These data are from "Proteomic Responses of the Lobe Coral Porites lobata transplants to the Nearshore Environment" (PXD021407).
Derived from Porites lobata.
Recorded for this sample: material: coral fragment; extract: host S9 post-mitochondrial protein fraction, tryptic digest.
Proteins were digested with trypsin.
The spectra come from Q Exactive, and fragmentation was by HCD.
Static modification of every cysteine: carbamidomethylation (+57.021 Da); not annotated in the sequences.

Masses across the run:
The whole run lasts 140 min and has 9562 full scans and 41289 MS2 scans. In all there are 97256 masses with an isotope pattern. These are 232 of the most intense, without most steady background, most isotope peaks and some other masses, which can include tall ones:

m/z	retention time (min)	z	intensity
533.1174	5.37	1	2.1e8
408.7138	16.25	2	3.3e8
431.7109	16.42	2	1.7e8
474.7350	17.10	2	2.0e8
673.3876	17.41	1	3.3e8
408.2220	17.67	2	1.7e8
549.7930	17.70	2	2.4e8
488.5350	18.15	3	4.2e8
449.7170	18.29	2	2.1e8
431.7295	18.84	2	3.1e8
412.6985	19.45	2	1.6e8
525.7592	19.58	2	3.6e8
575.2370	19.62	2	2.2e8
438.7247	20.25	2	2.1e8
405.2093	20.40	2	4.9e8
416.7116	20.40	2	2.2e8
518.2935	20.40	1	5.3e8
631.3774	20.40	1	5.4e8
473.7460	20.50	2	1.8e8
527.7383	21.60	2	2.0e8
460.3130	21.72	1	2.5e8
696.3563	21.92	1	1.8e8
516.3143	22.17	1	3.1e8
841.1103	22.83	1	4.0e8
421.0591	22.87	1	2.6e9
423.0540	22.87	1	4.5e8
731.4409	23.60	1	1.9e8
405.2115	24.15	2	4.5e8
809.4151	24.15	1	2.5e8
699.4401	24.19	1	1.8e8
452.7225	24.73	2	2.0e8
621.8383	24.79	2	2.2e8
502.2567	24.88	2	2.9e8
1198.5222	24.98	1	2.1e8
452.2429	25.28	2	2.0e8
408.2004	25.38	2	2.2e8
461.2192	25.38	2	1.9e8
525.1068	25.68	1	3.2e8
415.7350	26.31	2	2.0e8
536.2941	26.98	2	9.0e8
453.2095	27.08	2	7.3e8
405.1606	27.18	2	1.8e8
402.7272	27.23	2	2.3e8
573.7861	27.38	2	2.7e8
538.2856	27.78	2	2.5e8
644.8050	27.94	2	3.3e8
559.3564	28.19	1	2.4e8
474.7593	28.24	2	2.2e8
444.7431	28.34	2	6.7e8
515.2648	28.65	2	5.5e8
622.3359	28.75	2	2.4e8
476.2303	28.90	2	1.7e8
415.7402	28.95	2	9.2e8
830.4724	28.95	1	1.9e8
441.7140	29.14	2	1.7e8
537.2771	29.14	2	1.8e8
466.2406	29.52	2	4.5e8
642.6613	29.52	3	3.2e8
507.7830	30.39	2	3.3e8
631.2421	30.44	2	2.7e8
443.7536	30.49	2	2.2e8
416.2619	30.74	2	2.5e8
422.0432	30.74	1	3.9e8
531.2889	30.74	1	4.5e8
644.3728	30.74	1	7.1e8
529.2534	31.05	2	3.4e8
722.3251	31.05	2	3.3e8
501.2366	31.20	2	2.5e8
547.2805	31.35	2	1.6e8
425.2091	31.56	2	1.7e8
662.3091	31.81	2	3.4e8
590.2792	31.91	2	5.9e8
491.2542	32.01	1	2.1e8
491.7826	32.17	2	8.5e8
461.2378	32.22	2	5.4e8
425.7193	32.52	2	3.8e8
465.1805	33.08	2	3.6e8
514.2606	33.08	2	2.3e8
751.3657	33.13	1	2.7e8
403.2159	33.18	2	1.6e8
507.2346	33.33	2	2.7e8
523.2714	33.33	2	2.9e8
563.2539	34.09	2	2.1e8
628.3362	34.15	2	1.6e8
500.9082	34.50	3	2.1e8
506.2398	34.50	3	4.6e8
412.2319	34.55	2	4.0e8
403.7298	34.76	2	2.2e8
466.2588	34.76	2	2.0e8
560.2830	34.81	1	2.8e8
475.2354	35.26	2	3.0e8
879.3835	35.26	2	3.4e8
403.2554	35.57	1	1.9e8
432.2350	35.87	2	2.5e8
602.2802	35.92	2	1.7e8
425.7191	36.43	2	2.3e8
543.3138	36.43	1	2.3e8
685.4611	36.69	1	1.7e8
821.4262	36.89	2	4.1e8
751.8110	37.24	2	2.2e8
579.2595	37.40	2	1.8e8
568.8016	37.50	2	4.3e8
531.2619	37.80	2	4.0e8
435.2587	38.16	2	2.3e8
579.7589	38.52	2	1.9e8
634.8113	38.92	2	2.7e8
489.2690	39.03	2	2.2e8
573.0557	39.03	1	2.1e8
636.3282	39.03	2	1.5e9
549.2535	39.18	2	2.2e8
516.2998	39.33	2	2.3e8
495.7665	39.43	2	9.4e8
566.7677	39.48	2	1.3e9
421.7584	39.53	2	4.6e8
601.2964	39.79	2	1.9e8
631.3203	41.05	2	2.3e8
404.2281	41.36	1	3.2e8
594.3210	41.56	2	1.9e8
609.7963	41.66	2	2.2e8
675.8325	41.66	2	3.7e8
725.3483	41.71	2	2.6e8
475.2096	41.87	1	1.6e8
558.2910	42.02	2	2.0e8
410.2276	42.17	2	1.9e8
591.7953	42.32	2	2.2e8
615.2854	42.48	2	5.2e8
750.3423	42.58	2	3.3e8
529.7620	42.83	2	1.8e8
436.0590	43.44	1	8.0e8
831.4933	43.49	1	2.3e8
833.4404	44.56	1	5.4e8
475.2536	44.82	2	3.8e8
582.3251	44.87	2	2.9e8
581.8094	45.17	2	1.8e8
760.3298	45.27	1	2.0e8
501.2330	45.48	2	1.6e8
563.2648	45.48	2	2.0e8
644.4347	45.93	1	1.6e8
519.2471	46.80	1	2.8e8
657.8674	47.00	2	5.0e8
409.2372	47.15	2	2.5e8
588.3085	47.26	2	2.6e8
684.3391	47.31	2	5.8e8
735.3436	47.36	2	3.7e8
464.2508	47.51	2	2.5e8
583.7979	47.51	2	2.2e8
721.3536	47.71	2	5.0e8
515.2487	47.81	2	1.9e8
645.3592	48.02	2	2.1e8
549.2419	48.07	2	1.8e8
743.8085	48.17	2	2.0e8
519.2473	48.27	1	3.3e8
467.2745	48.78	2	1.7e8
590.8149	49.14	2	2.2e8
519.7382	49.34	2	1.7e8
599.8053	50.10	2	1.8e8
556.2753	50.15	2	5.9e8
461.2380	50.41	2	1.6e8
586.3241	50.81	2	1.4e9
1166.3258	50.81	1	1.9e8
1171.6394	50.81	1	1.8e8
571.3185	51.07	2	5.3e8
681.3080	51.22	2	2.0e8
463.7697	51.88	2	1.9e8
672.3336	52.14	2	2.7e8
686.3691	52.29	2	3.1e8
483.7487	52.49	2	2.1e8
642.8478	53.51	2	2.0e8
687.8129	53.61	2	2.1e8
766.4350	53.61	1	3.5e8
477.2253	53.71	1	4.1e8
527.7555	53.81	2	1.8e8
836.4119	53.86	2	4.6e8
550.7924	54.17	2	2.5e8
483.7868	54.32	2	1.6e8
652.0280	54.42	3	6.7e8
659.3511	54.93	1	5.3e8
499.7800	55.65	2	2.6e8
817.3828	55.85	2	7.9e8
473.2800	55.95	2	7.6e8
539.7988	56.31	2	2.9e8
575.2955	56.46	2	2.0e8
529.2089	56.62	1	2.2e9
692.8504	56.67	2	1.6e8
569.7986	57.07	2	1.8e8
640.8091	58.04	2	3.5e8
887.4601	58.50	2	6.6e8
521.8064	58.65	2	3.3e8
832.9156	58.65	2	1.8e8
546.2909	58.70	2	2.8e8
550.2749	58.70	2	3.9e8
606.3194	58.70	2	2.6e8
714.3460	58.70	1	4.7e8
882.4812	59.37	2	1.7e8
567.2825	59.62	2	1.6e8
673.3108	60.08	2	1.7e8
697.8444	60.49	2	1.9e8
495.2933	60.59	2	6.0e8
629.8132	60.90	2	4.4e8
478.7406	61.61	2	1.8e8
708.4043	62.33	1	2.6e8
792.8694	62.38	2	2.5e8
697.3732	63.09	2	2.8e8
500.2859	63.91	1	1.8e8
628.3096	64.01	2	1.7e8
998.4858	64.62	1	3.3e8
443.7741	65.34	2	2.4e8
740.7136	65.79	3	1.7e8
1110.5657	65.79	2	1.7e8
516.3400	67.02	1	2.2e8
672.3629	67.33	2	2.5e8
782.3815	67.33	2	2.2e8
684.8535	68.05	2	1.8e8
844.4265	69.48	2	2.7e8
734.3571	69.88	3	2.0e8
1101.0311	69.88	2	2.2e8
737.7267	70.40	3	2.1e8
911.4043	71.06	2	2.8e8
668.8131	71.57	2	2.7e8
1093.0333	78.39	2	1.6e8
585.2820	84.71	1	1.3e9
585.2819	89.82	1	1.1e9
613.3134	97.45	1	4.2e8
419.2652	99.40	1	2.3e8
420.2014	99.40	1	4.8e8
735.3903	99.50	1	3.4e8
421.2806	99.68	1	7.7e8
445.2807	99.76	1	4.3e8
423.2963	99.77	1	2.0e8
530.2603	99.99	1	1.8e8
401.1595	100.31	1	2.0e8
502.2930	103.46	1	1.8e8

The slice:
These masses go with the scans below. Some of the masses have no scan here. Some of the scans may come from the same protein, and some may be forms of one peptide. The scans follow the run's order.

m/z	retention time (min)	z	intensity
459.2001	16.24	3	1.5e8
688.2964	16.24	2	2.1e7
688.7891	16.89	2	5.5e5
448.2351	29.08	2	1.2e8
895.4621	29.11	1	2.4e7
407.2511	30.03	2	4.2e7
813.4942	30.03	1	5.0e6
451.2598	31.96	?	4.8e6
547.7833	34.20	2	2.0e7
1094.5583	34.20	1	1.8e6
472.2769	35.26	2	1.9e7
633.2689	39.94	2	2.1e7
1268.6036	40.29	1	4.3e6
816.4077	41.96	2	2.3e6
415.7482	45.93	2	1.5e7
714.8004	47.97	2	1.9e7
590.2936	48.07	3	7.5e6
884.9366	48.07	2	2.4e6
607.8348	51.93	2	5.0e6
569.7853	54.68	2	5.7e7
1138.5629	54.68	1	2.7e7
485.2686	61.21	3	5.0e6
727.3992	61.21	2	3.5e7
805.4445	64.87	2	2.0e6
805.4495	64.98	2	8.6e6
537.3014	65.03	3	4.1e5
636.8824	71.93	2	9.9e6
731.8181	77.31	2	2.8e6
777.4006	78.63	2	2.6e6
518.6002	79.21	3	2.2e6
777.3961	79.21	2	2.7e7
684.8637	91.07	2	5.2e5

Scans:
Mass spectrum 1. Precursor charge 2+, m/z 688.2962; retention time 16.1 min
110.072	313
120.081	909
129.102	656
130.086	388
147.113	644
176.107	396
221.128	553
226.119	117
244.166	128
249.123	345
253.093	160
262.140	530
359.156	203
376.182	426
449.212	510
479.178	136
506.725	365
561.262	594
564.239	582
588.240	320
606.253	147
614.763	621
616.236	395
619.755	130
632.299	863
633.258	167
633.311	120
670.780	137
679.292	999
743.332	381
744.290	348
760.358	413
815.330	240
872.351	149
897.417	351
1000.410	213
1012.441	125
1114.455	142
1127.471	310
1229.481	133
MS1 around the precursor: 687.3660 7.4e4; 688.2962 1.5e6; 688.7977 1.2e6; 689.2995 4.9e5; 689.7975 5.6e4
First choice: FTDDHQAGQNDK (prob. 99%)
Source protein: Beta/gamma crystallin 'Greek key' domain-containing protein (PLOB_00038361, A0ABN8P7V8)
Annotated peaks: {"immonium H": 110.072, "immonium F": 120.081, "y1-H2O": 129.102, "y1-NH3": 130.086, "y1": 147.113, "a2": 221.128, "b2": 249.123, "DH internal": 253.093, "y2": 262.140, "y3-NH3": 359.156, "y3": 376.182, "y8(2+)": 449.212, "b4": 479.178, "y9(2+)": 506.725, "y5": 561.262, "y10(2+)": 564.239, "a5": 588.240, "y11-NH3(2+)": 606.253, "y11(2+)": 614.763, "b5": 616.236, "y6": 632.299, "precursor-H2O(2+)": 679.292, "y7-NH3": 743.332, "b6": 744.290, "y7": 760.358, "b7": 815.330, "b8": 872.351, "y8": 897.417, "b9": 1000.410, "y9": 1012.441, "b10": 1114.455, "y10": 1127.471, "b11": 1229.481}

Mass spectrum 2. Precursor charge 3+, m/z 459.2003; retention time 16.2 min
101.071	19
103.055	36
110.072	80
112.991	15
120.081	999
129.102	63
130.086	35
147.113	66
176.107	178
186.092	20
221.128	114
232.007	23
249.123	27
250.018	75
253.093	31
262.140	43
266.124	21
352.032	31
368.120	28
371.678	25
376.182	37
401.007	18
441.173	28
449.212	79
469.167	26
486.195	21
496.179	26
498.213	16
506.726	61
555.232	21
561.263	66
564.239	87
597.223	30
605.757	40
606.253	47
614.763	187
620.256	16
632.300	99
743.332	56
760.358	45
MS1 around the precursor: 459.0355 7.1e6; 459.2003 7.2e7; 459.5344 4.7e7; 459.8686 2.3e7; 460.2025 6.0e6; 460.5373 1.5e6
The same neutral mass as scan 1, at another charge and at about the same time. Shared peaks include that scan's y3, y5, y6, y7, y8(2+), y9(2+), y10(2+) and y11(2+).
First choice: FTDDHQAGQNDK (prob. 99%)
Source protein: Beta/gamma crystallin 'Greek key' domain-containing protein (PLOB_00038361, A0ABN8P7V8)
Annotated peaks: {"immonium Q": 101.071, "immonium H": 110.072, "immonium F": 120.081, "y1-H2O": 129.102, "y1-NH3": 130.086, "y1": 147.113, "a2": 221.128, "b2": 249.123, "DH internal": 253.093, "y2": 262.140, "HQ internal": 266.124, "DDH internal": 368.120, "y7-H2O(2+)": 371.678, "y3": 376.182, "y8(2+)": 449.212, "TDDH internal": 469.167, "DDHQ internal": 496.179, "y9-NH3(2+)": 498.213, "y9(2+)": 506.726, "y10-H2O(2+)": 555.232, "y5": 561.263, "y10(2+)": 564.239, "y11-H2O(2+)": 605.757, "y11-NH3(2+)": 606.253, "y11(2+)": 614.763, "y6": 632.300, "y7-NH3": 743.332, "y7": 760.358}

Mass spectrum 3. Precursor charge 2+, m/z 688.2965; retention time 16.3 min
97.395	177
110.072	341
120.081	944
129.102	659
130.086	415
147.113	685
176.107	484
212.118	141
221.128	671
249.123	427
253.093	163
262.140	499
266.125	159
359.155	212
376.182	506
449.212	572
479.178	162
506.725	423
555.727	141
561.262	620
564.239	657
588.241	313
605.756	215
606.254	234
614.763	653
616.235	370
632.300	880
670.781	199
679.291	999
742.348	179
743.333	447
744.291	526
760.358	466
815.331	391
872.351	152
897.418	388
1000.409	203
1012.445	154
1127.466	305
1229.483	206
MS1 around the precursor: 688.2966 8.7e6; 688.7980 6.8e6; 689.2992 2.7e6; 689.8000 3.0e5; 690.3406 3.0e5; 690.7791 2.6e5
Same precursor as scan 1 and at about the same time. Recurring here: scan 1's y7, y8, y8(2+), y9, y9(2+), y10, y10(2+) and y11(2+).
First choice: FTDDHQAGQNDK (prob. 99%)
Source protein: Beta/gamma crystallin 'Greek key' domain-containing protein (PLOB_00038361, A0ABN8P7V8)
Annotated peaks: {"immonium H": 110.072, "immonium F": 120.081, "y1-H2O": 129.102, "y1-NH3": 130.086, "y1": 147.113, "a2": 221.128, "b2": 249.123, "DH internal": 253.093, "y2": 262.140, "HQ internal": 266.125, "y3-NH3": 359.155, "y3": 376.182, "y8(2+)": 449.212, "b4": 479.178, "y9(2+)": 506.725, "y10-NH3(2+)": 555.727, "y5": 561.262, "y10(2+)": 564.239, "a5": 588.241, "y11-H2O(2+)": 605.756, "y11-NH3(2+)": 606.254, "y11(2+)": 614.763, "b5": 616.235, "y6": 632.300, "precursor-H2O(2+)": 679.291, "y7-H2O": 742.348, "y7-NH3": 743.333, "b6": 744.291, "y7": 760.358, "b7": 815.331, "b8": 872.351, "y8": 897.418, "b9": 1000.409, "y9": 1012.445, "y10": 1127.466, "b11": 1229.483}

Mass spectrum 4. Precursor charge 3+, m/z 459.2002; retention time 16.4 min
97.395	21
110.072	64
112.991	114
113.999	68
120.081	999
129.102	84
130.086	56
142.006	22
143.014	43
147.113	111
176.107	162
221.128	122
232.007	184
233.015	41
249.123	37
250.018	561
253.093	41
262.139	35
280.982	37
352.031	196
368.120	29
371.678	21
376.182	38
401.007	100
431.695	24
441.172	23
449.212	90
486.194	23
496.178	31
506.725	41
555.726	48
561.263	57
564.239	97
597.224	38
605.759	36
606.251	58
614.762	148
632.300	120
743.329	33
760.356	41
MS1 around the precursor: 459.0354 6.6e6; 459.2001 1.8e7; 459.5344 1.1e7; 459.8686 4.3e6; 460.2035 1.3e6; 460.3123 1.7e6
Same precursor as scan 2 and at about the same time. Shared peaks include scan 2's y3, y5, y6, y7, y8(2+), y9(2+), y10(2+) and y11(2+).
First choice: FTDDHQAGQNDK (prob. 99%)
Source protein: Beta/gamma crystallin 'Greek key' domain-containing protein (PLOB_00038361, A0ABN8P7V8)
Annotated peaks: {"immonium H": 110.072, "immonium F": 120.081, "y1-H2O": 129.102, "y1-NH3": 130.086, "y1": 147.113, "a2": 221.128, "b2": 249.123, "DH internal": 253.093, "y2": 262.139, "DDH internal": 368.120, "y7-H2O(2+)": 371.678, "y3": 376.182, "y8(2+)": 449.212, "DDHQ internal": 496.178, "y9(2+)": 506.725, "y10-NH3(2+)": 555.726, "y5": 561.263, "y10(2+)": 564.239, "y11-H2O(2+)": 605.759, "y11(2+)": 614.762, "y6": 632.300, "y7-NH3": 743.329, "y7": 760.356}

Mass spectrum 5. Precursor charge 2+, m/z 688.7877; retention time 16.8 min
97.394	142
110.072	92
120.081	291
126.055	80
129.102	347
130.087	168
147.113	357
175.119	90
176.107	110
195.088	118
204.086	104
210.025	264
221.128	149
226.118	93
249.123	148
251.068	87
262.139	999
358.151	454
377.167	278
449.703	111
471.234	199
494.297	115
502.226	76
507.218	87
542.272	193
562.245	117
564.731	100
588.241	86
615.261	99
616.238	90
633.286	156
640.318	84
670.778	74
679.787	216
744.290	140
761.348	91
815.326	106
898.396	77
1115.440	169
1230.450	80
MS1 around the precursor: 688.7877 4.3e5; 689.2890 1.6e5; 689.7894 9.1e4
Against scan 2, the neutral mass is about 0.98 Da heavier. Recurring here: scan 2's b2, y1 and y2. Moved by the same mass, divided by the ion's charge: scan 2's y3 to 377.167, y5 to 562.245, y6 to 633.286, y7 to 761.348, y8(2+) to 449.703.
First choice: FTDDHQAGQN[Deamidated]DK (prob. 99%)
Source protein: Beta/gamma crystallin 'Greek key' domain-containing protein (PLOB_00038361, A0ABN8P7V8)
Annotated peaks: {"immonium H": 110.072, "immonium F": 120.081, "y1-H2O": 129.102, "y1-NH3": 130.087, "y1": 147.113, "a2": 221.128, "b2": 249.123, "y2": 262.139, "y3": 377.167, "y8(2+)": 449.703, "y9(2+)": 507.218, "y5": 562.245, "y10(2+)": 564.731, "a5": 588.241, "y11(2+)": 615.261, "b5": 616.238, "y6": 633.286, "precursor-H2O(2+)": 679.787, "b6": 744.290, "y7": 761.348, "b7": 815.326, "y8": 898.396, "b10": 1115.440, "b11": 1230.450}

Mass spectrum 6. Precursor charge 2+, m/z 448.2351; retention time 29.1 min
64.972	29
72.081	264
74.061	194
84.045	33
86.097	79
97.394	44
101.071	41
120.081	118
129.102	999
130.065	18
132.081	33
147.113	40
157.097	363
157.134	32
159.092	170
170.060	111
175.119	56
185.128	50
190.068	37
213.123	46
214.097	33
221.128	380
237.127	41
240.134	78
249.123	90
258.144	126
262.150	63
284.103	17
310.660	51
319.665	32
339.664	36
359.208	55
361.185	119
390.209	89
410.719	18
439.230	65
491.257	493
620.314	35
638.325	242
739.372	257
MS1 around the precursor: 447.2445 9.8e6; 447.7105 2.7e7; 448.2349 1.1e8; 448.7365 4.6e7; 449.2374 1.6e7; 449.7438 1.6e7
First choice: GVTFTQSR (prob. 99%)
Source protein: Beta/gamma crystallin 'Greek key' domain-containing protein (PLOB_00038361, A0ABN8P7V8)
Annotated peaks: {"immonium V": 72.081, "immonium T": 74.061, "immonium Q-NH3": 84.045, "immonium Q": 101.071, "immonium F": 120.081, "a2": 129.102, "b2": 157.097, "y1": 175.119, "TF-CO internal": 221.128, "y4-H2O(2+)": 237.127, "b3-H2O": 240.134, "TF internal": 249.123, "b3": 258.144, "y2": 262.150, "y5-H2O(2+)": 310.660, "y5(2+)": 319.665, "y6-H2O(2+)": 361.185, "y3": 390.209, "y7-H2O(2+)": 410.719, "precursor-H2O(2+)": 439.230, "y4": 491.257, "y5-H2O": 620.314, "y5": 638.325, "y6": 739.372}

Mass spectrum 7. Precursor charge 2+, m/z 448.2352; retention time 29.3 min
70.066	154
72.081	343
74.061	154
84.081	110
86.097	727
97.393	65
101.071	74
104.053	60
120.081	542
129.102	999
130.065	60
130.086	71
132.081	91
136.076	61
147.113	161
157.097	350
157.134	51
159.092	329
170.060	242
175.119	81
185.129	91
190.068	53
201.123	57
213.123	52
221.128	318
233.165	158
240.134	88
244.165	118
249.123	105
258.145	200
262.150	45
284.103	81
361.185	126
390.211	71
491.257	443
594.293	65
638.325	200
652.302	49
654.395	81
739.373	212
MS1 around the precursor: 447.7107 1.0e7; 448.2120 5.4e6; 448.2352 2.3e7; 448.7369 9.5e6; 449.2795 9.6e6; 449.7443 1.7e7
The same precursor as scan 6 and at about the same time. Shared peaks include scan 6's b2, b3, y1, y2, y3, y4, y5 and y6.
First choice: GVTFTQSR (prob. 99%)
Source protein: Beta/gamma crystallin 'Greek key' domain-containing protein (PLOB_00038361, A0ABN8P7V8)
Annotated peaks: {"immonium V": 72.081, "immonium T": 74.061, "immonium Q": 101.071, "immonium F": 120.081, "a2": 129.102, "b2": 157.097, "y1": 175.119, "VT internal": 201.123, "TF-CO internal": 221.128, "b3-H2O": 240.134, "TF internal": 249.123, "b3": 258.145, "y2": 262.150, "y6-H2O(2+)": 361.185, "y3": 390.211, "y4": 491.257, "y5": 638.325, "y6": 739.373}

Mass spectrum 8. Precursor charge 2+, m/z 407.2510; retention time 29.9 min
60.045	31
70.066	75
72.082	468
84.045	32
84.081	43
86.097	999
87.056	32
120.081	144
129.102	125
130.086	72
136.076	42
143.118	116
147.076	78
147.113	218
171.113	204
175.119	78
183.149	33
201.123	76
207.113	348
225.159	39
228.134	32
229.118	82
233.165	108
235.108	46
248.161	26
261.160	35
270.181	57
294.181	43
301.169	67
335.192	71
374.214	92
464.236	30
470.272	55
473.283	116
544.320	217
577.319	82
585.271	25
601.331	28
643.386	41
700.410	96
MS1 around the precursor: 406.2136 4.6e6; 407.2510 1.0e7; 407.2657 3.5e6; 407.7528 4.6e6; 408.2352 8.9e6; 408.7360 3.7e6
First choice: IGVAVAQR (prob. 99%)
Source protein: Glyoxylate reductase/hydroxypyruvate reductase (PLOB_00006472, A0ABN8N970)
Annotated peaks: {"immonium V": 72.082, "immonium Q-NH3": 84.045, "immonium L/I": 86.097, "a2": 143.118, "b2": 171.113, "y1": 175.119, "GVA internal": 228.134, "b3": 270.181, "y3": 374.214, "y4": 473.283, "y5": 544.320, "y6": 643.386, "y7": 700.410}

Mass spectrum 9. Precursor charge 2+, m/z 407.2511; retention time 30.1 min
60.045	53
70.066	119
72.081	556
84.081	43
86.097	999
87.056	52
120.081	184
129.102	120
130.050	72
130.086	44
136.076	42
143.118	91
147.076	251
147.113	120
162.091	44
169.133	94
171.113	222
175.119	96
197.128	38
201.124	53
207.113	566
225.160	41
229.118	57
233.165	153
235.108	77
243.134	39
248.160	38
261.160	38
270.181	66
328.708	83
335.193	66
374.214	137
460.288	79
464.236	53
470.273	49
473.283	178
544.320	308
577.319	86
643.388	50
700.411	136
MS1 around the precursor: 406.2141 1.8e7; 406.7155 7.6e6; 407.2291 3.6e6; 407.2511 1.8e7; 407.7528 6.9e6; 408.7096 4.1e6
Same precursor as scan 8 and at about the same time. Shared peaks include scan 8's b2, b3, y1, y3, y4, y5, y6 and y7.
First choice: IGVAVAQR (prob. 99%)
Source protein: Glyoxylate reductase/hydroxypyruvate reductase (PLOB_00006472, A0ABN8N970)
Annotated peaks: {"immonium V": 72.081, "immonium L/I": 86.097, "a2": 143.118, "b2": 171.113, "y1": 175.119, "b3": 270.181, "y3": 374.214, "y4": 473.283, "y5": 544.320, "y6": 643.388, "y7": 700.411}

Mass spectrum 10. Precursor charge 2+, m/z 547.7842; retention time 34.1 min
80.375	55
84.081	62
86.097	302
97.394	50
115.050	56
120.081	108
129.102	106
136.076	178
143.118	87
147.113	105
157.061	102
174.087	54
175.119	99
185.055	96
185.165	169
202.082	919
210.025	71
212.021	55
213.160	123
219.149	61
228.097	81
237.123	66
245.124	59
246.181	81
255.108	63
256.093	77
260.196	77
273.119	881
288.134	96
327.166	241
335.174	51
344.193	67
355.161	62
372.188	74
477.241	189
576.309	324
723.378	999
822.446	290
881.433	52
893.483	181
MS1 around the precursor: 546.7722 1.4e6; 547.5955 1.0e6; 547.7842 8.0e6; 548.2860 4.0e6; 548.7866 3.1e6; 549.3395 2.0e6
First choice: SNAVFVNTSR (prob. 99%)
Source protein: Glyoxylate reductase/hydroxypyruvate reductase (PLOB_00006472, A0ABN8N970)
Annotated peaks: {"immonium F": 120.081, "a2": 174.087, "y1": 175.119, "b2-NH3": 185.055, "b2": 202.082, "a3": 245.124, "b3-H2O": 255.108, "b3-NH3": 256.093, "b3": 273.119, "a4": 344.193, "b4-NH3": 355.161, "b4": 372.188, "y4": 477.241, "y5": 576.309, "y6": 723.378, "y7": 822.446, "y8": 893.483}

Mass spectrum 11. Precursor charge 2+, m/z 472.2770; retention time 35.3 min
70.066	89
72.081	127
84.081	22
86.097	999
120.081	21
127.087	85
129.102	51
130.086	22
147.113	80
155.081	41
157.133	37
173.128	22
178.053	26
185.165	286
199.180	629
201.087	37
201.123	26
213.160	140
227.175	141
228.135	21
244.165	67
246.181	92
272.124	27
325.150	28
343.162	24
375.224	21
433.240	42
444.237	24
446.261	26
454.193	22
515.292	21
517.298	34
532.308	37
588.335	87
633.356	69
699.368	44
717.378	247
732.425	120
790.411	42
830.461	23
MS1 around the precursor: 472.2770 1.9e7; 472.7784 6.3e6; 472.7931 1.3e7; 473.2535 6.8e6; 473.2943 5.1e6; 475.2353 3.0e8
First choice: LIEAAAEVK (prob. 99%)
Source protein: Glyoxylate reductase/hydroxypyruvate reductase (PLOB_00006472, A0ABN8N970)
Annotated peaks: {"immonium V": 72.081, "immonium K-NH3": 84.081, "immonium L/I": 86.097, "y1-H2O": 129.102, "y1-NH3": 130.086, "y1": 147.113, "a2": 199.180, "EA internal": 201.087, "b2": 227.175, "y2": 246.181, "EAA internal": 272.124, "EAAA internal": 343.162, "y3": 375.224, "y4": 446.261, "y5": 517.298, "y6": 588.335, "y7-H2O": 699.368, "y7": 717.378, "y8": 830.461}

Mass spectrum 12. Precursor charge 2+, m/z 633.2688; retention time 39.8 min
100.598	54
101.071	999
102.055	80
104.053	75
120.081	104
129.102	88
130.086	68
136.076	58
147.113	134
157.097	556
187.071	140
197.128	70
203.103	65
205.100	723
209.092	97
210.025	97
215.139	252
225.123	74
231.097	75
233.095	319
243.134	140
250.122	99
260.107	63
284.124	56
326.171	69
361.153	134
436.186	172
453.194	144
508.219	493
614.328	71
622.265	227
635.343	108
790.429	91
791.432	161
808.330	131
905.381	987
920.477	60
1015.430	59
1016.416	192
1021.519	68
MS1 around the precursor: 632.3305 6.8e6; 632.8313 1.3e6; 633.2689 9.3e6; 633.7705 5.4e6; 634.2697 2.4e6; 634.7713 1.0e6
First choice: TMQPGEWCEK (prob. 99%)
Source protein: Beta/gamma crystallin 'Greek key' domain-containing protein (PLOB_00038361, A0ABN8P7V8)
Annotated peaks: {"immonium Q": 101.071, "immonium E": 102.055, "immonium M": 104.053, "y1-H2O": 129.102, "y1-NH3": 130.086, "y1": 147.113, "GE internal": 187.071, "a2": 205.100, "b2": 233.095, "MQ internal": 260.107, "PGE internal": 284.124, "b3": 361.153, "y3": 436.186, "y7(2+)": 453.194, "y8-H2O(2+)": 508.219, "y4": 622.265, "y6": 808.330, "y7": 905.381, "y8-H2O": 1015.430, "y8-NH3": 1016.416}

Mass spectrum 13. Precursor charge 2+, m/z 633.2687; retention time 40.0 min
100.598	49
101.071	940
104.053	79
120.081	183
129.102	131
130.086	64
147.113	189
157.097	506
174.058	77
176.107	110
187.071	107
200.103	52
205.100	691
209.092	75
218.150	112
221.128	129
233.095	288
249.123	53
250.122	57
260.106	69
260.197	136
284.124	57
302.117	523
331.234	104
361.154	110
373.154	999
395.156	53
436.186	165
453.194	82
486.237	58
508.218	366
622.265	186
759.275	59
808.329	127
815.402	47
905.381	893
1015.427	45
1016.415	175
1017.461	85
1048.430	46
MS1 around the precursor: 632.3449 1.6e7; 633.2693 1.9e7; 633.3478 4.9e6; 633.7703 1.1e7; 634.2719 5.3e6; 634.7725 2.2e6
Same precursor as scan 12 and at about the same time. The peaks in common include that scan's b2, b3, y1, y3, y4, y6, y7 and y7(2+).
First choice: TMQPGEWCEK (prob. 99%)
Source protein: Beta/gamma crystallin 'Greek key' domain-containing protein (PLOB_00038361, A0ABN8P7V8)
Annotated peaks: {"immonium Q": 101.071, "immonium M": 104.053, "y1-H2O": 129.102, "y1-NH3": 130.086, "y1": 147.113, "GE internal": 187.071, "a2": 205.100, "b2": 233.095, "MQ internal": 260.106, "PGE internal": 284.124, "b3": 361.154, "GEW internal": 373.154, "y3": 436.186, "y7(2+)": 453.194, "y8-H2O(2+)": 508.218, "y4": 622.265, "PGEWCE internal": 759.275, "y6": 808.329, "y7": 905.381, "y8-H2O": 1015.427, "y8-NH3": 1016.415}

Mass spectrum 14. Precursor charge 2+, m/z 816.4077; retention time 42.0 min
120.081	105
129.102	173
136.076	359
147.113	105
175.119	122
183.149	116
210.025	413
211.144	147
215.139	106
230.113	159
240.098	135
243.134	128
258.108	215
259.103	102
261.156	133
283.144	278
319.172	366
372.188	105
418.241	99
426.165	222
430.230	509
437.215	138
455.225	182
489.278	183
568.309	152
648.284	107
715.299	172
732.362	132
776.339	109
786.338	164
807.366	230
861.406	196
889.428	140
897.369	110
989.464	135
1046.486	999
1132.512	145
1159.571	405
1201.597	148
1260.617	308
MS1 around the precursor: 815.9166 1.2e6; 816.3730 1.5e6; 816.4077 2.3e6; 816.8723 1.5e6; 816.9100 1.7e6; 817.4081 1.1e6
First choice: GGGSLTLGQEQDAVGSR (prob. 90%)
Source protein: Pentraxin (PTX) domain-containing protein (PLOB_00013751, A0ABN8NDT4)
Annotated peaks: {"y1": 175.119, "LT internal": 215.139, "b4": 259.103, "y3": 319.172, "b5": 372.188, "y4": 418.241, "b6-H2O": 455.225, "y5": 489.278, "b7-H2O": 568.309, "y7": 732.362, "y8": 861.406, "y9": 989.464, "y10": 1046.486, "y11": 1159.571, "y12": 1260.617}
Likely also present: QELEDQLQEEENK, 2+, precursor 816.37. Ions: y1 147.113, b2 258.108, y2 261.156, y5 648.284, y6 776.339, y7 889.428, y9 1132.512

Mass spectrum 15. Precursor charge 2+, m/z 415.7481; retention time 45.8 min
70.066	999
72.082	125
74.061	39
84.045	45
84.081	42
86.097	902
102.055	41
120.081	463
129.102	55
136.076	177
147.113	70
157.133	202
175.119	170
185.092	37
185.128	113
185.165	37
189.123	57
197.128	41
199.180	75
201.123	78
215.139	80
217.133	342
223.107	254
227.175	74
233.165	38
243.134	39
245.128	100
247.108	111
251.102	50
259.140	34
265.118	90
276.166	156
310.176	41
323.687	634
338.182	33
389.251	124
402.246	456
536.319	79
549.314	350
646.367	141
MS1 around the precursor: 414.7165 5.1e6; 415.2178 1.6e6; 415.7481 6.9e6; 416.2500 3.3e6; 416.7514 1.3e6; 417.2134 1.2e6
First choice: LAPFGVAR (prob. 60%)
Source protein: Glyoxylate reductase/hydroxypyruvate reductase (PLOB_00006472, A0ABN8N970), if the peptide is right
Annotated peaks: {"immonium P": 70.066, "immonium V": 72.082, "immonium L/I": 86.097, "immonium F": 120.081, "a2": 157.133, "y1": 175.119, "b2": 185.128, "PF-CO internal": 217.133, "PF internal": 245.128, "y6(2+)": 323.687, "y4": 402.246, "y5": 549.314, "y6": 646.367}

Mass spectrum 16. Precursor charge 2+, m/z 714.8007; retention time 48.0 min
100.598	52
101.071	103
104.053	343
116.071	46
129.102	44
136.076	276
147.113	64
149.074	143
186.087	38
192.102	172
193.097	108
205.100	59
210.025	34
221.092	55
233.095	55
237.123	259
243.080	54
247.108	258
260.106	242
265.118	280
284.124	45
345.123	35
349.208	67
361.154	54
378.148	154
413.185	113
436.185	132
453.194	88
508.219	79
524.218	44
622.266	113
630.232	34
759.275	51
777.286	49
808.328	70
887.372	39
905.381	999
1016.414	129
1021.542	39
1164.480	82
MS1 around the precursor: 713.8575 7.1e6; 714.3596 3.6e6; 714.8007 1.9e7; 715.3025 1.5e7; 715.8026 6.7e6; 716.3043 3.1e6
Relative to scan 12, the neutral mass is about 163.06 Da heavier. Recurring here: scan 12's y1, y3, y4, y6, y7 and y7(2+). Moved by the same mass: scan 12's b3 to 524.218 (b4 here).
First choice: YTMQPGEWCEK (prob. 99%)
Source protein: Beta/gamma crystallin 'Greek key' domain-containing protein (PLOB_00038361, A0ABN8P7V8)
Annotated peaks: {"immonium Q": 101.071, "immonium M": 104.053, "y1-H2O": 129.102, "immonium Y": 136.076, "y1": 147.113, "TM-CO internal": 205.100, "TM internal": 233.095, "a2": 237.123, "b2-H2O": 247.108, "MQ internal": 260.106, "b2": 265.118, "PGE internal": 284.124, "TMQ internal": 361.154, "b3-H2O": 378.148, "y3": 436.185, "y7(2+)": 453.194, "y8-H2O(2+)": 508.219, "b4": 524.218, "y4": 622.266, "PGEWC internal": 630.232, "PGEWCE internal": 759.275, "y6": 808.328, "y7-H2O": 887.372, "y7": 905.381, "y8-NH3": 1016.414, "y9": 1164.480}

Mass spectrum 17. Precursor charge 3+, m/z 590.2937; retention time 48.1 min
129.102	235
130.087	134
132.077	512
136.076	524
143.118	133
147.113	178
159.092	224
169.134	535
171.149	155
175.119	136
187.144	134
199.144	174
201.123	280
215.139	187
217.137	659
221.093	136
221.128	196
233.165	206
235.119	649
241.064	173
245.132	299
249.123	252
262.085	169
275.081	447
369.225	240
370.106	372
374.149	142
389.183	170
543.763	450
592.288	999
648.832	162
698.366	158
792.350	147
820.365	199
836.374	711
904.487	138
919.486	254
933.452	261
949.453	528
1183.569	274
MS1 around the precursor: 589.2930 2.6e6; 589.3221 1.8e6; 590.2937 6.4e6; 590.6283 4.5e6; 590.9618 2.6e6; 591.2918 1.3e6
First choice: NCVVLPHIGSAEESTR (prob. 99%)
Source protein: Glyoxylate reductase/hydroxypyruvate reductase (PLOB_00006472, A0ABN8N970)
Annotated peaks: {"y1": 175.119, "b2": 275.081, "b3": 374.149, "y10(2+)": 543.763, "y11(2+)": 592.288, "y12(2+)": 648.832, "y13(2+)": 698.366, "y8": 836.374, "y9": 949.453, "y11": 1183.569}

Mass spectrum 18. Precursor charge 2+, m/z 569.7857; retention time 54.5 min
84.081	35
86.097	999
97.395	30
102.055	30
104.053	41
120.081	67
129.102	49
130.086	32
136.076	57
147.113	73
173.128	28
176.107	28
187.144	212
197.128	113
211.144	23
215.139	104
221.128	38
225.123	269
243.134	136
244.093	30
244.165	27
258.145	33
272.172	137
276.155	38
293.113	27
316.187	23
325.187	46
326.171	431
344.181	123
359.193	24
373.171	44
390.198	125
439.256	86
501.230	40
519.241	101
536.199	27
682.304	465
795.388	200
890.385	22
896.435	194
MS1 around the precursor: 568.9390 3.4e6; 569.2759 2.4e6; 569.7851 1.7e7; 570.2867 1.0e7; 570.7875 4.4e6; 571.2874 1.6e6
First choice: [Acetyl]-SITLYENEK (prob. 99%)
Source protein: Beta/gamma crystallin 'Greek key' domain-containing protein (PLOB_00038361, A0ABN8P7V8)
Annotated peaks: {"immonium K-NH3": 84.081, "immonium L/I": 86.097, "a1": 102.055, "y1-H2O": 129.102, "y1-NH3": 130.086, "immonium Y": 136.076, "y1": 147.113, "a2": 215.139, "b2-H2O": 225.123, "b2": 243.134, "EN internal": 244.093, "y2-H2O": 258.145, "y2": 276.155, "YE internal": 293.113, "a3": 316.187, "b3-H2O": 326.171, "b3": 344.181, "y3-NH3": 373.171, "y3": 390.198, "b4-H2O": 439.256, "y4-H2O": 501.230, "y4": 519.241, "YENE internal": 536.199, "y5": 682.304, "y6": 795.388, "y7": 896.435}

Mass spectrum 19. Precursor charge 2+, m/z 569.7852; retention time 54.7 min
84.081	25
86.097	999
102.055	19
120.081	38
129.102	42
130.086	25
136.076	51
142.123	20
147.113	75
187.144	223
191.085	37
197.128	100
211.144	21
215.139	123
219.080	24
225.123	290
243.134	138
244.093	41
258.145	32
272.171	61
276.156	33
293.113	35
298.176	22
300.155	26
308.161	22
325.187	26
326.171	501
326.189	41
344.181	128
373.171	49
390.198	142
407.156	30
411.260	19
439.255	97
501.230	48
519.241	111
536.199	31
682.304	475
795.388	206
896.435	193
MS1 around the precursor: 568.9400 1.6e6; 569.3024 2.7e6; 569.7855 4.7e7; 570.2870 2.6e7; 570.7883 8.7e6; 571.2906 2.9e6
The same precursor as scan 18 and at about the same time. Shared peaks include that scan's b3, y1, y2, y3, y4, y5, y6 and y7.
First choice: [Acetyl]-SITLYENEK (prob. 99%)
Source protein: Beta/gamma crystallin 'Greek key' domain-containing protein (PLOB_00038361, A0ABN8P7V8)
Annotated peaks: {"immonium K-NH3": 84.081, "immonium L/I": 86.097, "a1": 102.055, "y1-H2O": 129.102, "y1-NH3": 130.086, "immonium Y": 136.076, "y1": 147.113, "a2": 215.139, "b2-H2O": 225.123, "b2": 243.134, "EN internal": 244.093, "y2-H2O": 258.145, "y2": 276.156, "YE internal": 293.113, "b3-H2O": 326.171, "b3": 344.181, "y3-NH3": 373.171, "y3": 390.198, "YEN internal": 407.156, "b4-H2O": 439.255, "y4-H2O": 501.230, "y4": 519.241, "YENE internal": 536.199, "y5": 682.304, "y6": 795.388, "y7": 896.435}

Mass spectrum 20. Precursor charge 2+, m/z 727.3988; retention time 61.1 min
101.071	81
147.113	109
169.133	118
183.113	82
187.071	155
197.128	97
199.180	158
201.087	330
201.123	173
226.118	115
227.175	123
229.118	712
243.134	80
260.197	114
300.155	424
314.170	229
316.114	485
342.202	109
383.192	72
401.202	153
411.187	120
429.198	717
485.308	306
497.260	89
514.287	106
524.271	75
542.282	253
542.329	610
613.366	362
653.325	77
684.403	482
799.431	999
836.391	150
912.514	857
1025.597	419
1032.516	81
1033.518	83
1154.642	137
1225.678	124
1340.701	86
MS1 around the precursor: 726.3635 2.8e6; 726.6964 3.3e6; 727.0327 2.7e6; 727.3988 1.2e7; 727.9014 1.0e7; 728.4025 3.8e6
First choice: IDAELLDAAGPQLK (prob. 99%)
Source protein: Glyoxylate reductase/hydroxypyruvate reductase (PLOB_00006472, A0ABN8N970)
Annotated peaks: {"immonium Q": 101.071, "y1": 147.113, "DA internal": 187.071, "LL-CO internal": 199.180, "AE internal": 201.087, "a2": 201.123, "PQ internal": 226.118, "LL internal": 227.175, "b2": 229.118, "EL internal": 243.134, "y2": 260.197, "b3": 300.155, "AEL internal": 314.170, "DAE internal": 316.114, "LLD internal": 342.202, "a4": 401.202, "b4-H2O": 411.187, "b4": 429.198, "y4": 485.308, "a5": 514.287, "b5-H2O": 524.271, "b5": 542.282, "y5": 542.329, "y6": 613.366, "y7": 684.403, "y8": 799.431, "y9": 912.514, "y10": 1025.597, "y11": 1154.642, "y12": 1225.678, "y13": 1340.701}

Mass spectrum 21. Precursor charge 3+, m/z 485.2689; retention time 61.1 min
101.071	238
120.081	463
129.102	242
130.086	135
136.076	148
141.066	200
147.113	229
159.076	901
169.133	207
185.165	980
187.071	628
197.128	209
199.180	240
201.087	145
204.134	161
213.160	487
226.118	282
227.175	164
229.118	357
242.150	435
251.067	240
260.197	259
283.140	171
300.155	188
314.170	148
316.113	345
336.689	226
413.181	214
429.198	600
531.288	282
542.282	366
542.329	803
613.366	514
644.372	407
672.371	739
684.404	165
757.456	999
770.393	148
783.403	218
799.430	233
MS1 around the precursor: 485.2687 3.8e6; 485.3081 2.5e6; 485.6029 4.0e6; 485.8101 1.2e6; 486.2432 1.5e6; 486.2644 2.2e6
Same neutral mass as scan 20, at another charge and at about the same time. The peaks in common include that scan's b4, b5, y1, y2, y5, y6, y7 and y8.
First choice: IDAELLDAAGPQLK (prob. 99%)
Source protein: Glyoxylate reductase/hydroxypyruvate reductase (PLOB_00006472, A0ABN8N970)
Annotated peaks: {"immonium Q": 101.071, "y1-H2O": 129.102, "y1-NH3": 130.086, "y1": 147.113, "AGP internal": 226.118, "b2": 229.118, "y2": 260.197, "GPQ internal": 283.140, "b3": 300.155, "AEL internal": 314.170, "DAE internal": 316.113, "b4": 429.198, "b5": 542.282, "y5": 542.329, "y6": 613.366, "y7": 684.404, "b7": 770.393, "y8": 799.430}

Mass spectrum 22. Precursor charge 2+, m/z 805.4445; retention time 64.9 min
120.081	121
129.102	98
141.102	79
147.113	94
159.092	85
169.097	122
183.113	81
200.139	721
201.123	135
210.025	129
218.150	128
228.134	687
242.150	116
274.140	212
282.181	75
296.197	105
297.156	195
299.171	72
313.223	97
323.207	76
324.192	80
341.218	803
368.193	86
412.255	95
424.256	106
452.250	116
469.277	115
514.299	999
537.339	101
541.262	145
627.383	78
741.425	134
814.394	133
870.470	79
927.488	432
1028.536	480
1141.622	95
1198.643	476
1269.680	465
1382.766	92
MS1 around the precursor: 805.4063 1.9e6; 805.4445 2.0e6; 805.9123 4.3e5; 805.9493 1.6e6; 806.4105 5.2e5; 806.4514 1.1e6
First choice: NLLAGLTGENLPAQAK (prob. 90%)
Source protein: Glyoxylate reductase/hydroxypyruvate reductase (PLOB_00006472, A0ABN8N970)
Annotated peaks: {"y1-H2O": 129.102, "PA-CO internal": 141.102, "y1": 147.113, "PA internal": 169.097, "a2": 200.139, "y2-NH3": 201.123, "y2": 218.150, "b2": 228.134, "LAG internal": 242.150, "LPA internal": 282.181, "PAQ internal": 297.156, "a3": 313.223, "b3-H2O": 323.207, "b3-NH3": 324.192, "b3": 341.218, "PAQA internal": 368.193, "b4": 412.255, "b5-NH3": 452.250, "b5": 469.277, "y5": 514.299, "y6": 627.383, "y7": 741.425, "y8": 870.470, "y9": 927.488, "y10": 1028.536, "y11": 1141.622, "y12": 1198.643, "y13": 1269.680, "y14": 1382.766}

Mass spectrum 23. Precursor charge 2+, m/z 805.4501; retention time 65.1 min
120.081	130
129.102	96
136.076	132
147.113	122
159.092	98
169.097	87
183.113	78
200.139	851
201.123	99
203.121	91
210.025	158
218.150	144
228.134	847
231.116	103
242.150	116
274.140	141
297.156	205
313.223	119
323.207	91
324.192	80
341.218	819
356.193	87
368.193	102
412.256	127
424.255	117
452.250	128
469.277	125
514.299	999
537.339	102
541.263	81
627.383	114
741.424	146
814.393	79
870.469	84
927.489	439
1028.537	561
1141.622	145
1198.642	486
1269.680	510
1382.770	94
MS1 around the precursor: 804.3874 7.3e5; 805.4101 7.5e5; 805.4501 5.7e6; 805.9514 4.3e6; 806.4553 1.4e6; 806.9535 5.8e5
The same precursor as scan 22 and at about the same time. Recurring here: that scan's y7, y8, y9, y10, y11, y12, y13 and y14.
First choice: NLLAGLTGENLPAQAK (prob. 99%)
Source protein: Glyoxylate reductase/hydroxypyruvate reductase (PLOB_00006472, A0ABN8N970)
Annotated peaks: {"y1-H2O": 129.102, "y1": 147.113, "PA internal": 169.097, "a2": 200.139, "y2-NH3": 201.123, "y2": 218.150, "b2": 228.134, "LAG internal": 242.150, "PAQ internal": 297.156, "a3": 313.223, "b3-H2O": 323.207, "b3-NH3": 324.192, "b3": 341.218, "PAQA internal": 368.193, "b4": 412.256, "b5-NH3": 452.250, "b5": 469.277, "y5": 514.299, "y6": 627.383, "y7": 741.424, "y8": 870.469, "y9": 927.489, "y10": 1028.537, "y11": 1141.622, "y12": 1198.642, "y13": 1269.680, "y14": 1382.770}

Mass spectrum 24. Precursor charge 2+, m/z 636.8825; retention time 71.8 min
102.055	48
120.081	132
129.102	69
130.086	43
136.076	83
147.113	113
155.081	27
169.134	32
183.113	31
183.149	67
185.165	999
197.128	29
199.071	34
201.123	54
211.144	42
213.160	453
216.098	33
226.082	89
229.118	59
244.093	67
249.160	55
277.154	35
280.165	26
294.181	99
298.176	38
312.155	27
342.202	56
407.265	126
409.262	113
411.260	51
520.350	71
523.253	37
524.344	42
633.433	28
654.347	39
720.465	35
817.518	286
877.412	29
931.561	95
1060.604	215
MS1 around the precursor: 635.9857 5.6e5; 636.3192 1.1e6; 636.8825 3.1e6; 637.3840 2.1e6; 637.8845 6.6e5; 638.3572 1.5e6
First choice: LVENPSLILFK (prob. 99%)
Source protein: Beta/gamma crystallin 'Greek key' domain-containing protein (PLOB_00038361, A0ABN8P7V8)
Annotated peaks: {"immonium E": 102.055, "immonium F": 120.081, "y1-H2O": 129.102, "y1-NH3": 130.086, "y1": 147.113, "SL-H2O internal": 183.113, "a2": 185.165, "SL internal": 201.123, "b2": 213.160, "EN-CO internal": 216.098, "EN-H2O internal": 226.082, "VE internal": 229.118, "EN internal": 244.093, "y2-NH3": 277.154, "PSL-H2O internal": 280.165, "y2": 294.181, "PSL internal": 298.176, "b3": 342.202, "y3": 407.265, "y7(2+)": 409.262, "PSLI internal": 411.260, "y4": 520.350, "PSLIL internal": 524.344, "y5": 633.433, "y6": 720.465, "y7": 817.518, "y8": 931.561, "y9": 1060.604}

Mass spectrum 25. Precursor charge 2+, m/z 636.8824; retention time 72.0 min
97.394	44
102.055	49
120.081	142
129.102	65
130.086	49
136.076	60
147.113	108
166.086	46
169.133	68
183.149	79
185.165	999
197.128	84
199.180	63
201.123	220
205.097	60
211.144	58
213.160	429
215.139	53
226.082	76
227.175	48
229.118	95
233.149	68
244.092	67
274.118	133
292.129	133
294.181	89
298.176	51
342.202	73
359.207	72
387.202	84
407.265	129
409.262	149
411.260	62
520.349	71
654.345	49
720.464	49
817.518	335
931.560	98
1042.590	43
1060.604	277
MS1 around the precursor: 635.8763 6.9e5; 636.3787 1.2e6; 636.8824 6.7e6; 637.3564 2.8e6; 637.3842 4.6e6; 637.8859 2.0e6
The same precursor as scan 24 and at about the same time. Shared peaks include scan 24's y2, y3, y4, y6, y7, y7(2+), y8 and y9.
First choice: LVENPSLILFK (prob. 99%)
Source protein: Beta/gamma crystallin 'Greek key' domain-containing protein (PLOB_00038361, A0ABN8P7V8)
Annotated peaks: {"immonium E": 102.055, "immonium F": 120.081, "y1-H2O": 129.102, "y1-NH3": 130.086, "y1": 147.113, "a2": 185.165, "LI-CO internal": 199.180, "SL internal": 201.123, "b2": 213.160, "EN-H2O internal": 226.082, "LI internal": 227.175, "VE internal": 229.118, "EN internal": 244.092, "y2": 294.181, "PSL internal": 298.176, "b3": 342.202, "y3": 407.265, "y7(2+)": 409.262, "PSLI internal": 411.260, "y4": 520.349, "y6": 720.464, "y7": 817.518, "y8": 931.560, "y9-H2O": 1042.590, "y9": 1060.604}

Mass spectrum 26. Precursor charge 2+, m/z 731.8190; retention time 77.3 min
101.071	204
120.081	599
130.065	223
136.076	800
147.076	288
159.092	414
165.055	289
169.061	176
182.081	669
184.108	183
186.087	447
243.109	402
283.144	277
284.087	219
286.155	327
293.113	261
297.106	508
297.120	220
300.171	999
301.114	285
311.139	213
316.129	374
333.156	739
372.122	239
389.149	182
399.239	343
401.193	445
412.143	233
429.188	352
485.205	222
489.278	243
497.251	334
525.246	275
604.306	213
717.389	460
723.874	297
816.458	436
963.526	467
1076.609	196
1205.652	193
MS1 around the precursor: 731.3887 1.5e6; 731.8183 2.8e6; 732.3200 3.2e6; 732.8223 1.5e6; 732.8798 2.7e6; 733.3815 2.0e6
First choice: AGNWIFYEGQDY (prob. 80%)
Source protein: Beta/gamma crystallin 'Greek key' domain-containing protein (PLOB_00038361, A0ABN8P7V8), if the peptide is right
Annotated peaks: {"a2": 101.071, "immonium F": 120.081, "immonium Y": 136.076, "immonium W": 159.092, "y1": 182.081, "b3": 243.109, "y2": 297.106, "GQD internal": 301.114, "a4": 401.193, "b4": 429.188, "b5-NH3": 525.246}

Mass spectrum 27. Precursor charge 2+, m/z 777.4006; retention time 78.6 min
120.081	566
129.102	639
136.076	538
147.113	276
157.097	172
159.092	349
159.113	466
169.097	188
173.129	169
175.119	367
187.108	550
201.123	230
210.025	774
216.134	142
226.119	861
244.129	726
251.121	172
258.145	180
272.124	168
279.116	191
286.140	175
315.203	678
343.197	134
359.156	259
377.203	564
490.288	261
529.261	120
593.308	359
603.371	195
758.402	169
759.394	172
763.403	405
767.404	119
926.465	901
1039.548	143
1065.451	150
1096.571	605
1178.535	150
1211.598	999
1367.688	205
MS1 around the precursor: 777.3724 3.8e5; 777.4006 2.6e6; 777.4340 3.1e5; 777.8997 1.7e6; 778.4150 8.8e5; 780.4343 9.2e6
First choice: VSGVDGLYCLLTEK (prob. 99%)
Source protein: Glyoxylate reductase/hydroxypyruvate reductase (PLOB_00006472, A0ABN8N970)
Annotated peaks: {"y1-H2O": 129.102, "immonium Y": 136.076, "y1": 147.113, "GV internal": 157.097, "a2": 159.113, "b2-H2O": 169.097, "b2": 187.108, "a3": 216.134, "b3-H2O": 226.119, "b3": 244.129, "y2-H2O": 258.145, "GVD internal": 272.124, "DGL internal": 286.140, "a4": 315.203, "b4": 343.197, "SGVD internal": 359.156, "y3": 377.203, "y4": 490.288, "y5": 603.371, "y6": 763.403, "y7": 926.465, "y8": 1039.548, "y9": 1096.571, "y10": 1211.598, "y12": 1367.688}

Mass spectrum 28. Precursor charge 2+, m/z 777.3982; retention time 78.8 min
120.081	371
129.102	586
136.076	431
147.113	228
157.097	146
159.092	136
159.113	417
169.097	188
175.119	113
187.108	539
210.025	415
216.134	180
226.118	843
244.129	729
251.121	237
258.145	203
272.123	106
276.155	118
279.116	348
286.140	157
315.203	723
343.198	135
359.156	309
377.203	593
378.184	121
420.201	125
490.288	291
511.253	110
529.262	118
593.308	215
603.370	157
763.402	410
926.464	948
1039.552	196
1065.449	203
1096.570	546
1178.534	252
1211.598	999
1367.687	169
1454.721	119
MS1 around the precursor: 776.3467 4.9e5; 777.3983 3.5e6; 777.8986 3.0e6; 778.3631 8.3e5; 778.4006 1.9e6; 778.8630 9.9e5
Same precursor as scan 27 and at about the same time. Recurring here: that scan's y4, y5, y6, y7, y8, y9, y10 and y12.
First choice: VSGVDGLYCLLTEK (prob. 99%)
Source protein: Glyoxylate reductase/hydroxypyruvate reductase (PLOB_00006472, A0ABN8N970)
Annotated peaks: {"y1-H2O": 129.102, "immonium Y": 136.076, "y1": 147.113, "GV internal": 157.097, "a2": 159.113, "b2-H2O": 169.097, "b2": 187.108, "a3": 216.134, "b3-H2O": 226.118, "b3": 244.129, "y2-H2O": 258.145, "GVD internal": 272.123, "y2": 276.155, "DGL internal": 286.140, "a4": 315.203, "b4": 343.198, "SGVD internal": 359.156, "y3": 377.203, "y4": 490.288, "y5": 603.370, "y6": 763.402, "y7": 926.464, "y8": 1039.552, "y9": 1096.570, "y10": 1211.598, "y12": 1367.687, "y13": 1454.721}

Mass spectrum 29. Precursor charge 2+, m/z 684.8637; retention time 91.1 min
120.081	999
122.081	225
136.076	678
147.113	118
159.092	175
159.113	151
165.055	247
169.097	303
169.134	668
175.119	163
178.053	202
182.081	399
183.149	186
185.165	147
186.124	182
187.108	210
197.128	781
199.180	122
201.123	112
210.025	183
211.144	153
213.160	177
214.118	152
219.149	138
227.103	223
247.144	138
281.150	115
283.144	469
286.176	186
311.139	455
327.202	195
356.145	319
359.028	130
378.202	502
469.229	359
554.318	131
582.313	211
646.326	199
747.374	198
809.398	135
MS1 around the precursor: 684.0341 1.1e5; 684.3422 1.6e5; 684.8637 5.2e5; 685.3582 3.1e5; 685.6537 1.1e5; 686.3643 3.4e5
First choice: not identified

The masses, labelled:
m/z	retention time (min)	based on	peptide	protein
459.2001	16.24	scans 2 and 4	FTDDHQAGQNDK	Beta/gamma crystallin 'Greek key' domain-containing protein (A0ABN8P7V8)
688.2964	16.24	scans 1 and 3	FTDDHQAGQNDK	Beta/gamma crystallin 'Greek key' domain-containing protein (A0ABN8P7V8)
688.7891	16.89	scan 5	FTDDHQAGQN[Deamidated]DK	Beta/gamma crystallin 'Greek key' domain-containing protein (A0ABN8P7V8)
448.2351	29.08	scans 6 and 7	GVTFTQSR	Beta/gamma crystallin 'Greek key' domain-containing protein (A0ABN8P7V8)
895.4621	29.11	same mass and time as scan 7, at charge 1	GVTFTQSR	Beta/gamma crystallin 'Greek key' domain-containing protein (A0ABN8P7V8)
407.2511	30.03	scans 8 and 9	IGVAVAQR	Glyoxylate reductase/hydroxypyruvate reductase (A0ABN8N970)
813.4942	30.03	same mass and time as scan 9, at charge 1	IGVAVAQR	Glyoxylate reductase/hydroxypyruvate reductase (A0ABN8N970)
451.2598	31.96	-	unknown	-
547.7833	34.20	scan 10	SNAVFVNTSR	Glyoxylate reductase/hydroxypyruvate reductase (A0ABN8N970)
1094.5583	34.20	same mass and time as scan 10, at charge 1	SNAVFVNTSR	Glyoxylate reductase/hydroxypyruvate reductase (A0ABN8N970)
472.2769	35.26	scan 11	LIEAAAEVK	Glyoxylate reductase/hydroxypyruvate reductase (A0ABN8N970)
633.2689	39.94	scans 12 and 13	TMQPGEWCEK	Beta/gamma crystallin 'Greek key' domain-containing protein (A0ABN8P7V8)
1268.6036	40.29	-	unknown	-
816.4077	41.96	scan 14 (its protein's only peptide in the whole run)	GGGSLTLGQEQDAVGSR	Pentraxin (PTX) domain-containing protein (A0ABN8NDT4) (rests on one peptide)
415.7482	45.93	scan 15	LAPFGVAR (uncertain)	Glyoxylate reductase/hydroxypyruvate reductase (A0ABN8N970), if the peptide is right
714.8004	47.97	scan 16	YTMQPGEWCEK	Beta/gamma crystallin 'Greek key' domain-containing protein (A0ABN8P7V8)
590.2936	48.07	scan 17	NCVVLPHIGSAEESTR	Glyoxylate reductase/hydroxypyruvate reductase (A0ABN8N970)
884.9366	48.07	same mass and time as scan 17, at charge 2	NCVVLPHIGSAEESTR	Glyoxylate reductase/hydroxypyruvate reductase (A0ABN8N970)
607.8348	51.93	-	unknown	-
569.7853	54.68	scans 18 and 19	[Acetyl]-SITLYENEK	Beta/gamma crystallin 'Greek key' domain-containing protein (A0ABN8P7V8)
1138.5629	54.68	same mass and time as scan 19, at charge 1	[Acetyl]-SITLYENEK	Beta/gamma crystallin 'Greek key' domain-containing protein (A0ABN8P7V8)
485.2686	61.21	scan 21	IDAELLDAAGPQLK	Glyoxylate reductase/hydroxypyruvate reductase (A0ABN8N970)
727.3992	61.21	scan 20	IDAELLDAAGPQLK	Glyoxylate reductase/hydroxypyruvate reductase (A0ABN8N970)
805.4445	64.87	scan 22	NLLAGLTGENLPAQAK	Glyoxylate reductase/hydroxypyruvate reductase (A0ABN8N970)
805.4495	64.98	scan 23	NLLAGLTGENLPAQAK	Glyoxylate reductase/hydroxypyruvate reductase (A0ABN8N970)
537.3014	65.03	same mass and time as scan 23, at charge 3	NLLAGLTGENLPAQAK	Glyoxylate reductase/hydroxypyruvate reductase (A0ABN8N970)
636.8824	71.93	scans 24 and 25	LVENPSLILFK	Beta/gamma crystallin 'Greek key' domain-containing protein (A0ABN8P7V8)
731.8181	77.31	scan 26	AGNWIFYEGQDY (uncertain)	Beta/gamma crystallin 'Greek key' domain-containing protein (A0ABN8P7V8), if the peptide is right
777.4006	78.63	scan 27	VSGVDGLYCLLTEK	Glyoxylate reductase/hydroxypyruvate reductase (A0ABN8N970)
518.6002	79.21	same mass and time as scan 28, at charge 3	VSGVDGLYCLLTEK	Glyoxylate reductase/hydroxypyruvate reductase (A0ABN8N970)
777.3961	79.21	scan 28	VSGVDGLYCLLTEK	Glyoxylate reductase/hydroxypyruvate reductase (A0ABN8N970)
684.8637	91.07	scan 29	unknown	-

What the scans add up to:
- Scans 1, 2, 3, 4, 5, 6, 7, 12, 13, 16, 18, 19, 24 and 25: 6 peptides of Beta/gamma crystallin 'Greek key' domain-containing protein (PLOB_00038361, A0ABN8P7V8). These scans cover residues 2-10, 17-24, 77-87, 147-157 and 160-171 of its 178 residues. Scan 26 may belong here too.
- Scans 8, 9, 10, 11, 17, 20, 21, 22, 23, 27 and 28: 7 peptides of Glyoxylate reductase/hydroxypyruvate reductase (PLOB_00006472, A0ABN8N970). These scans cover residues 75-102, 152-160, 190-197, 265-274, 316-331 and 341-356 of its 357 residues. Scan 15 may belong here too.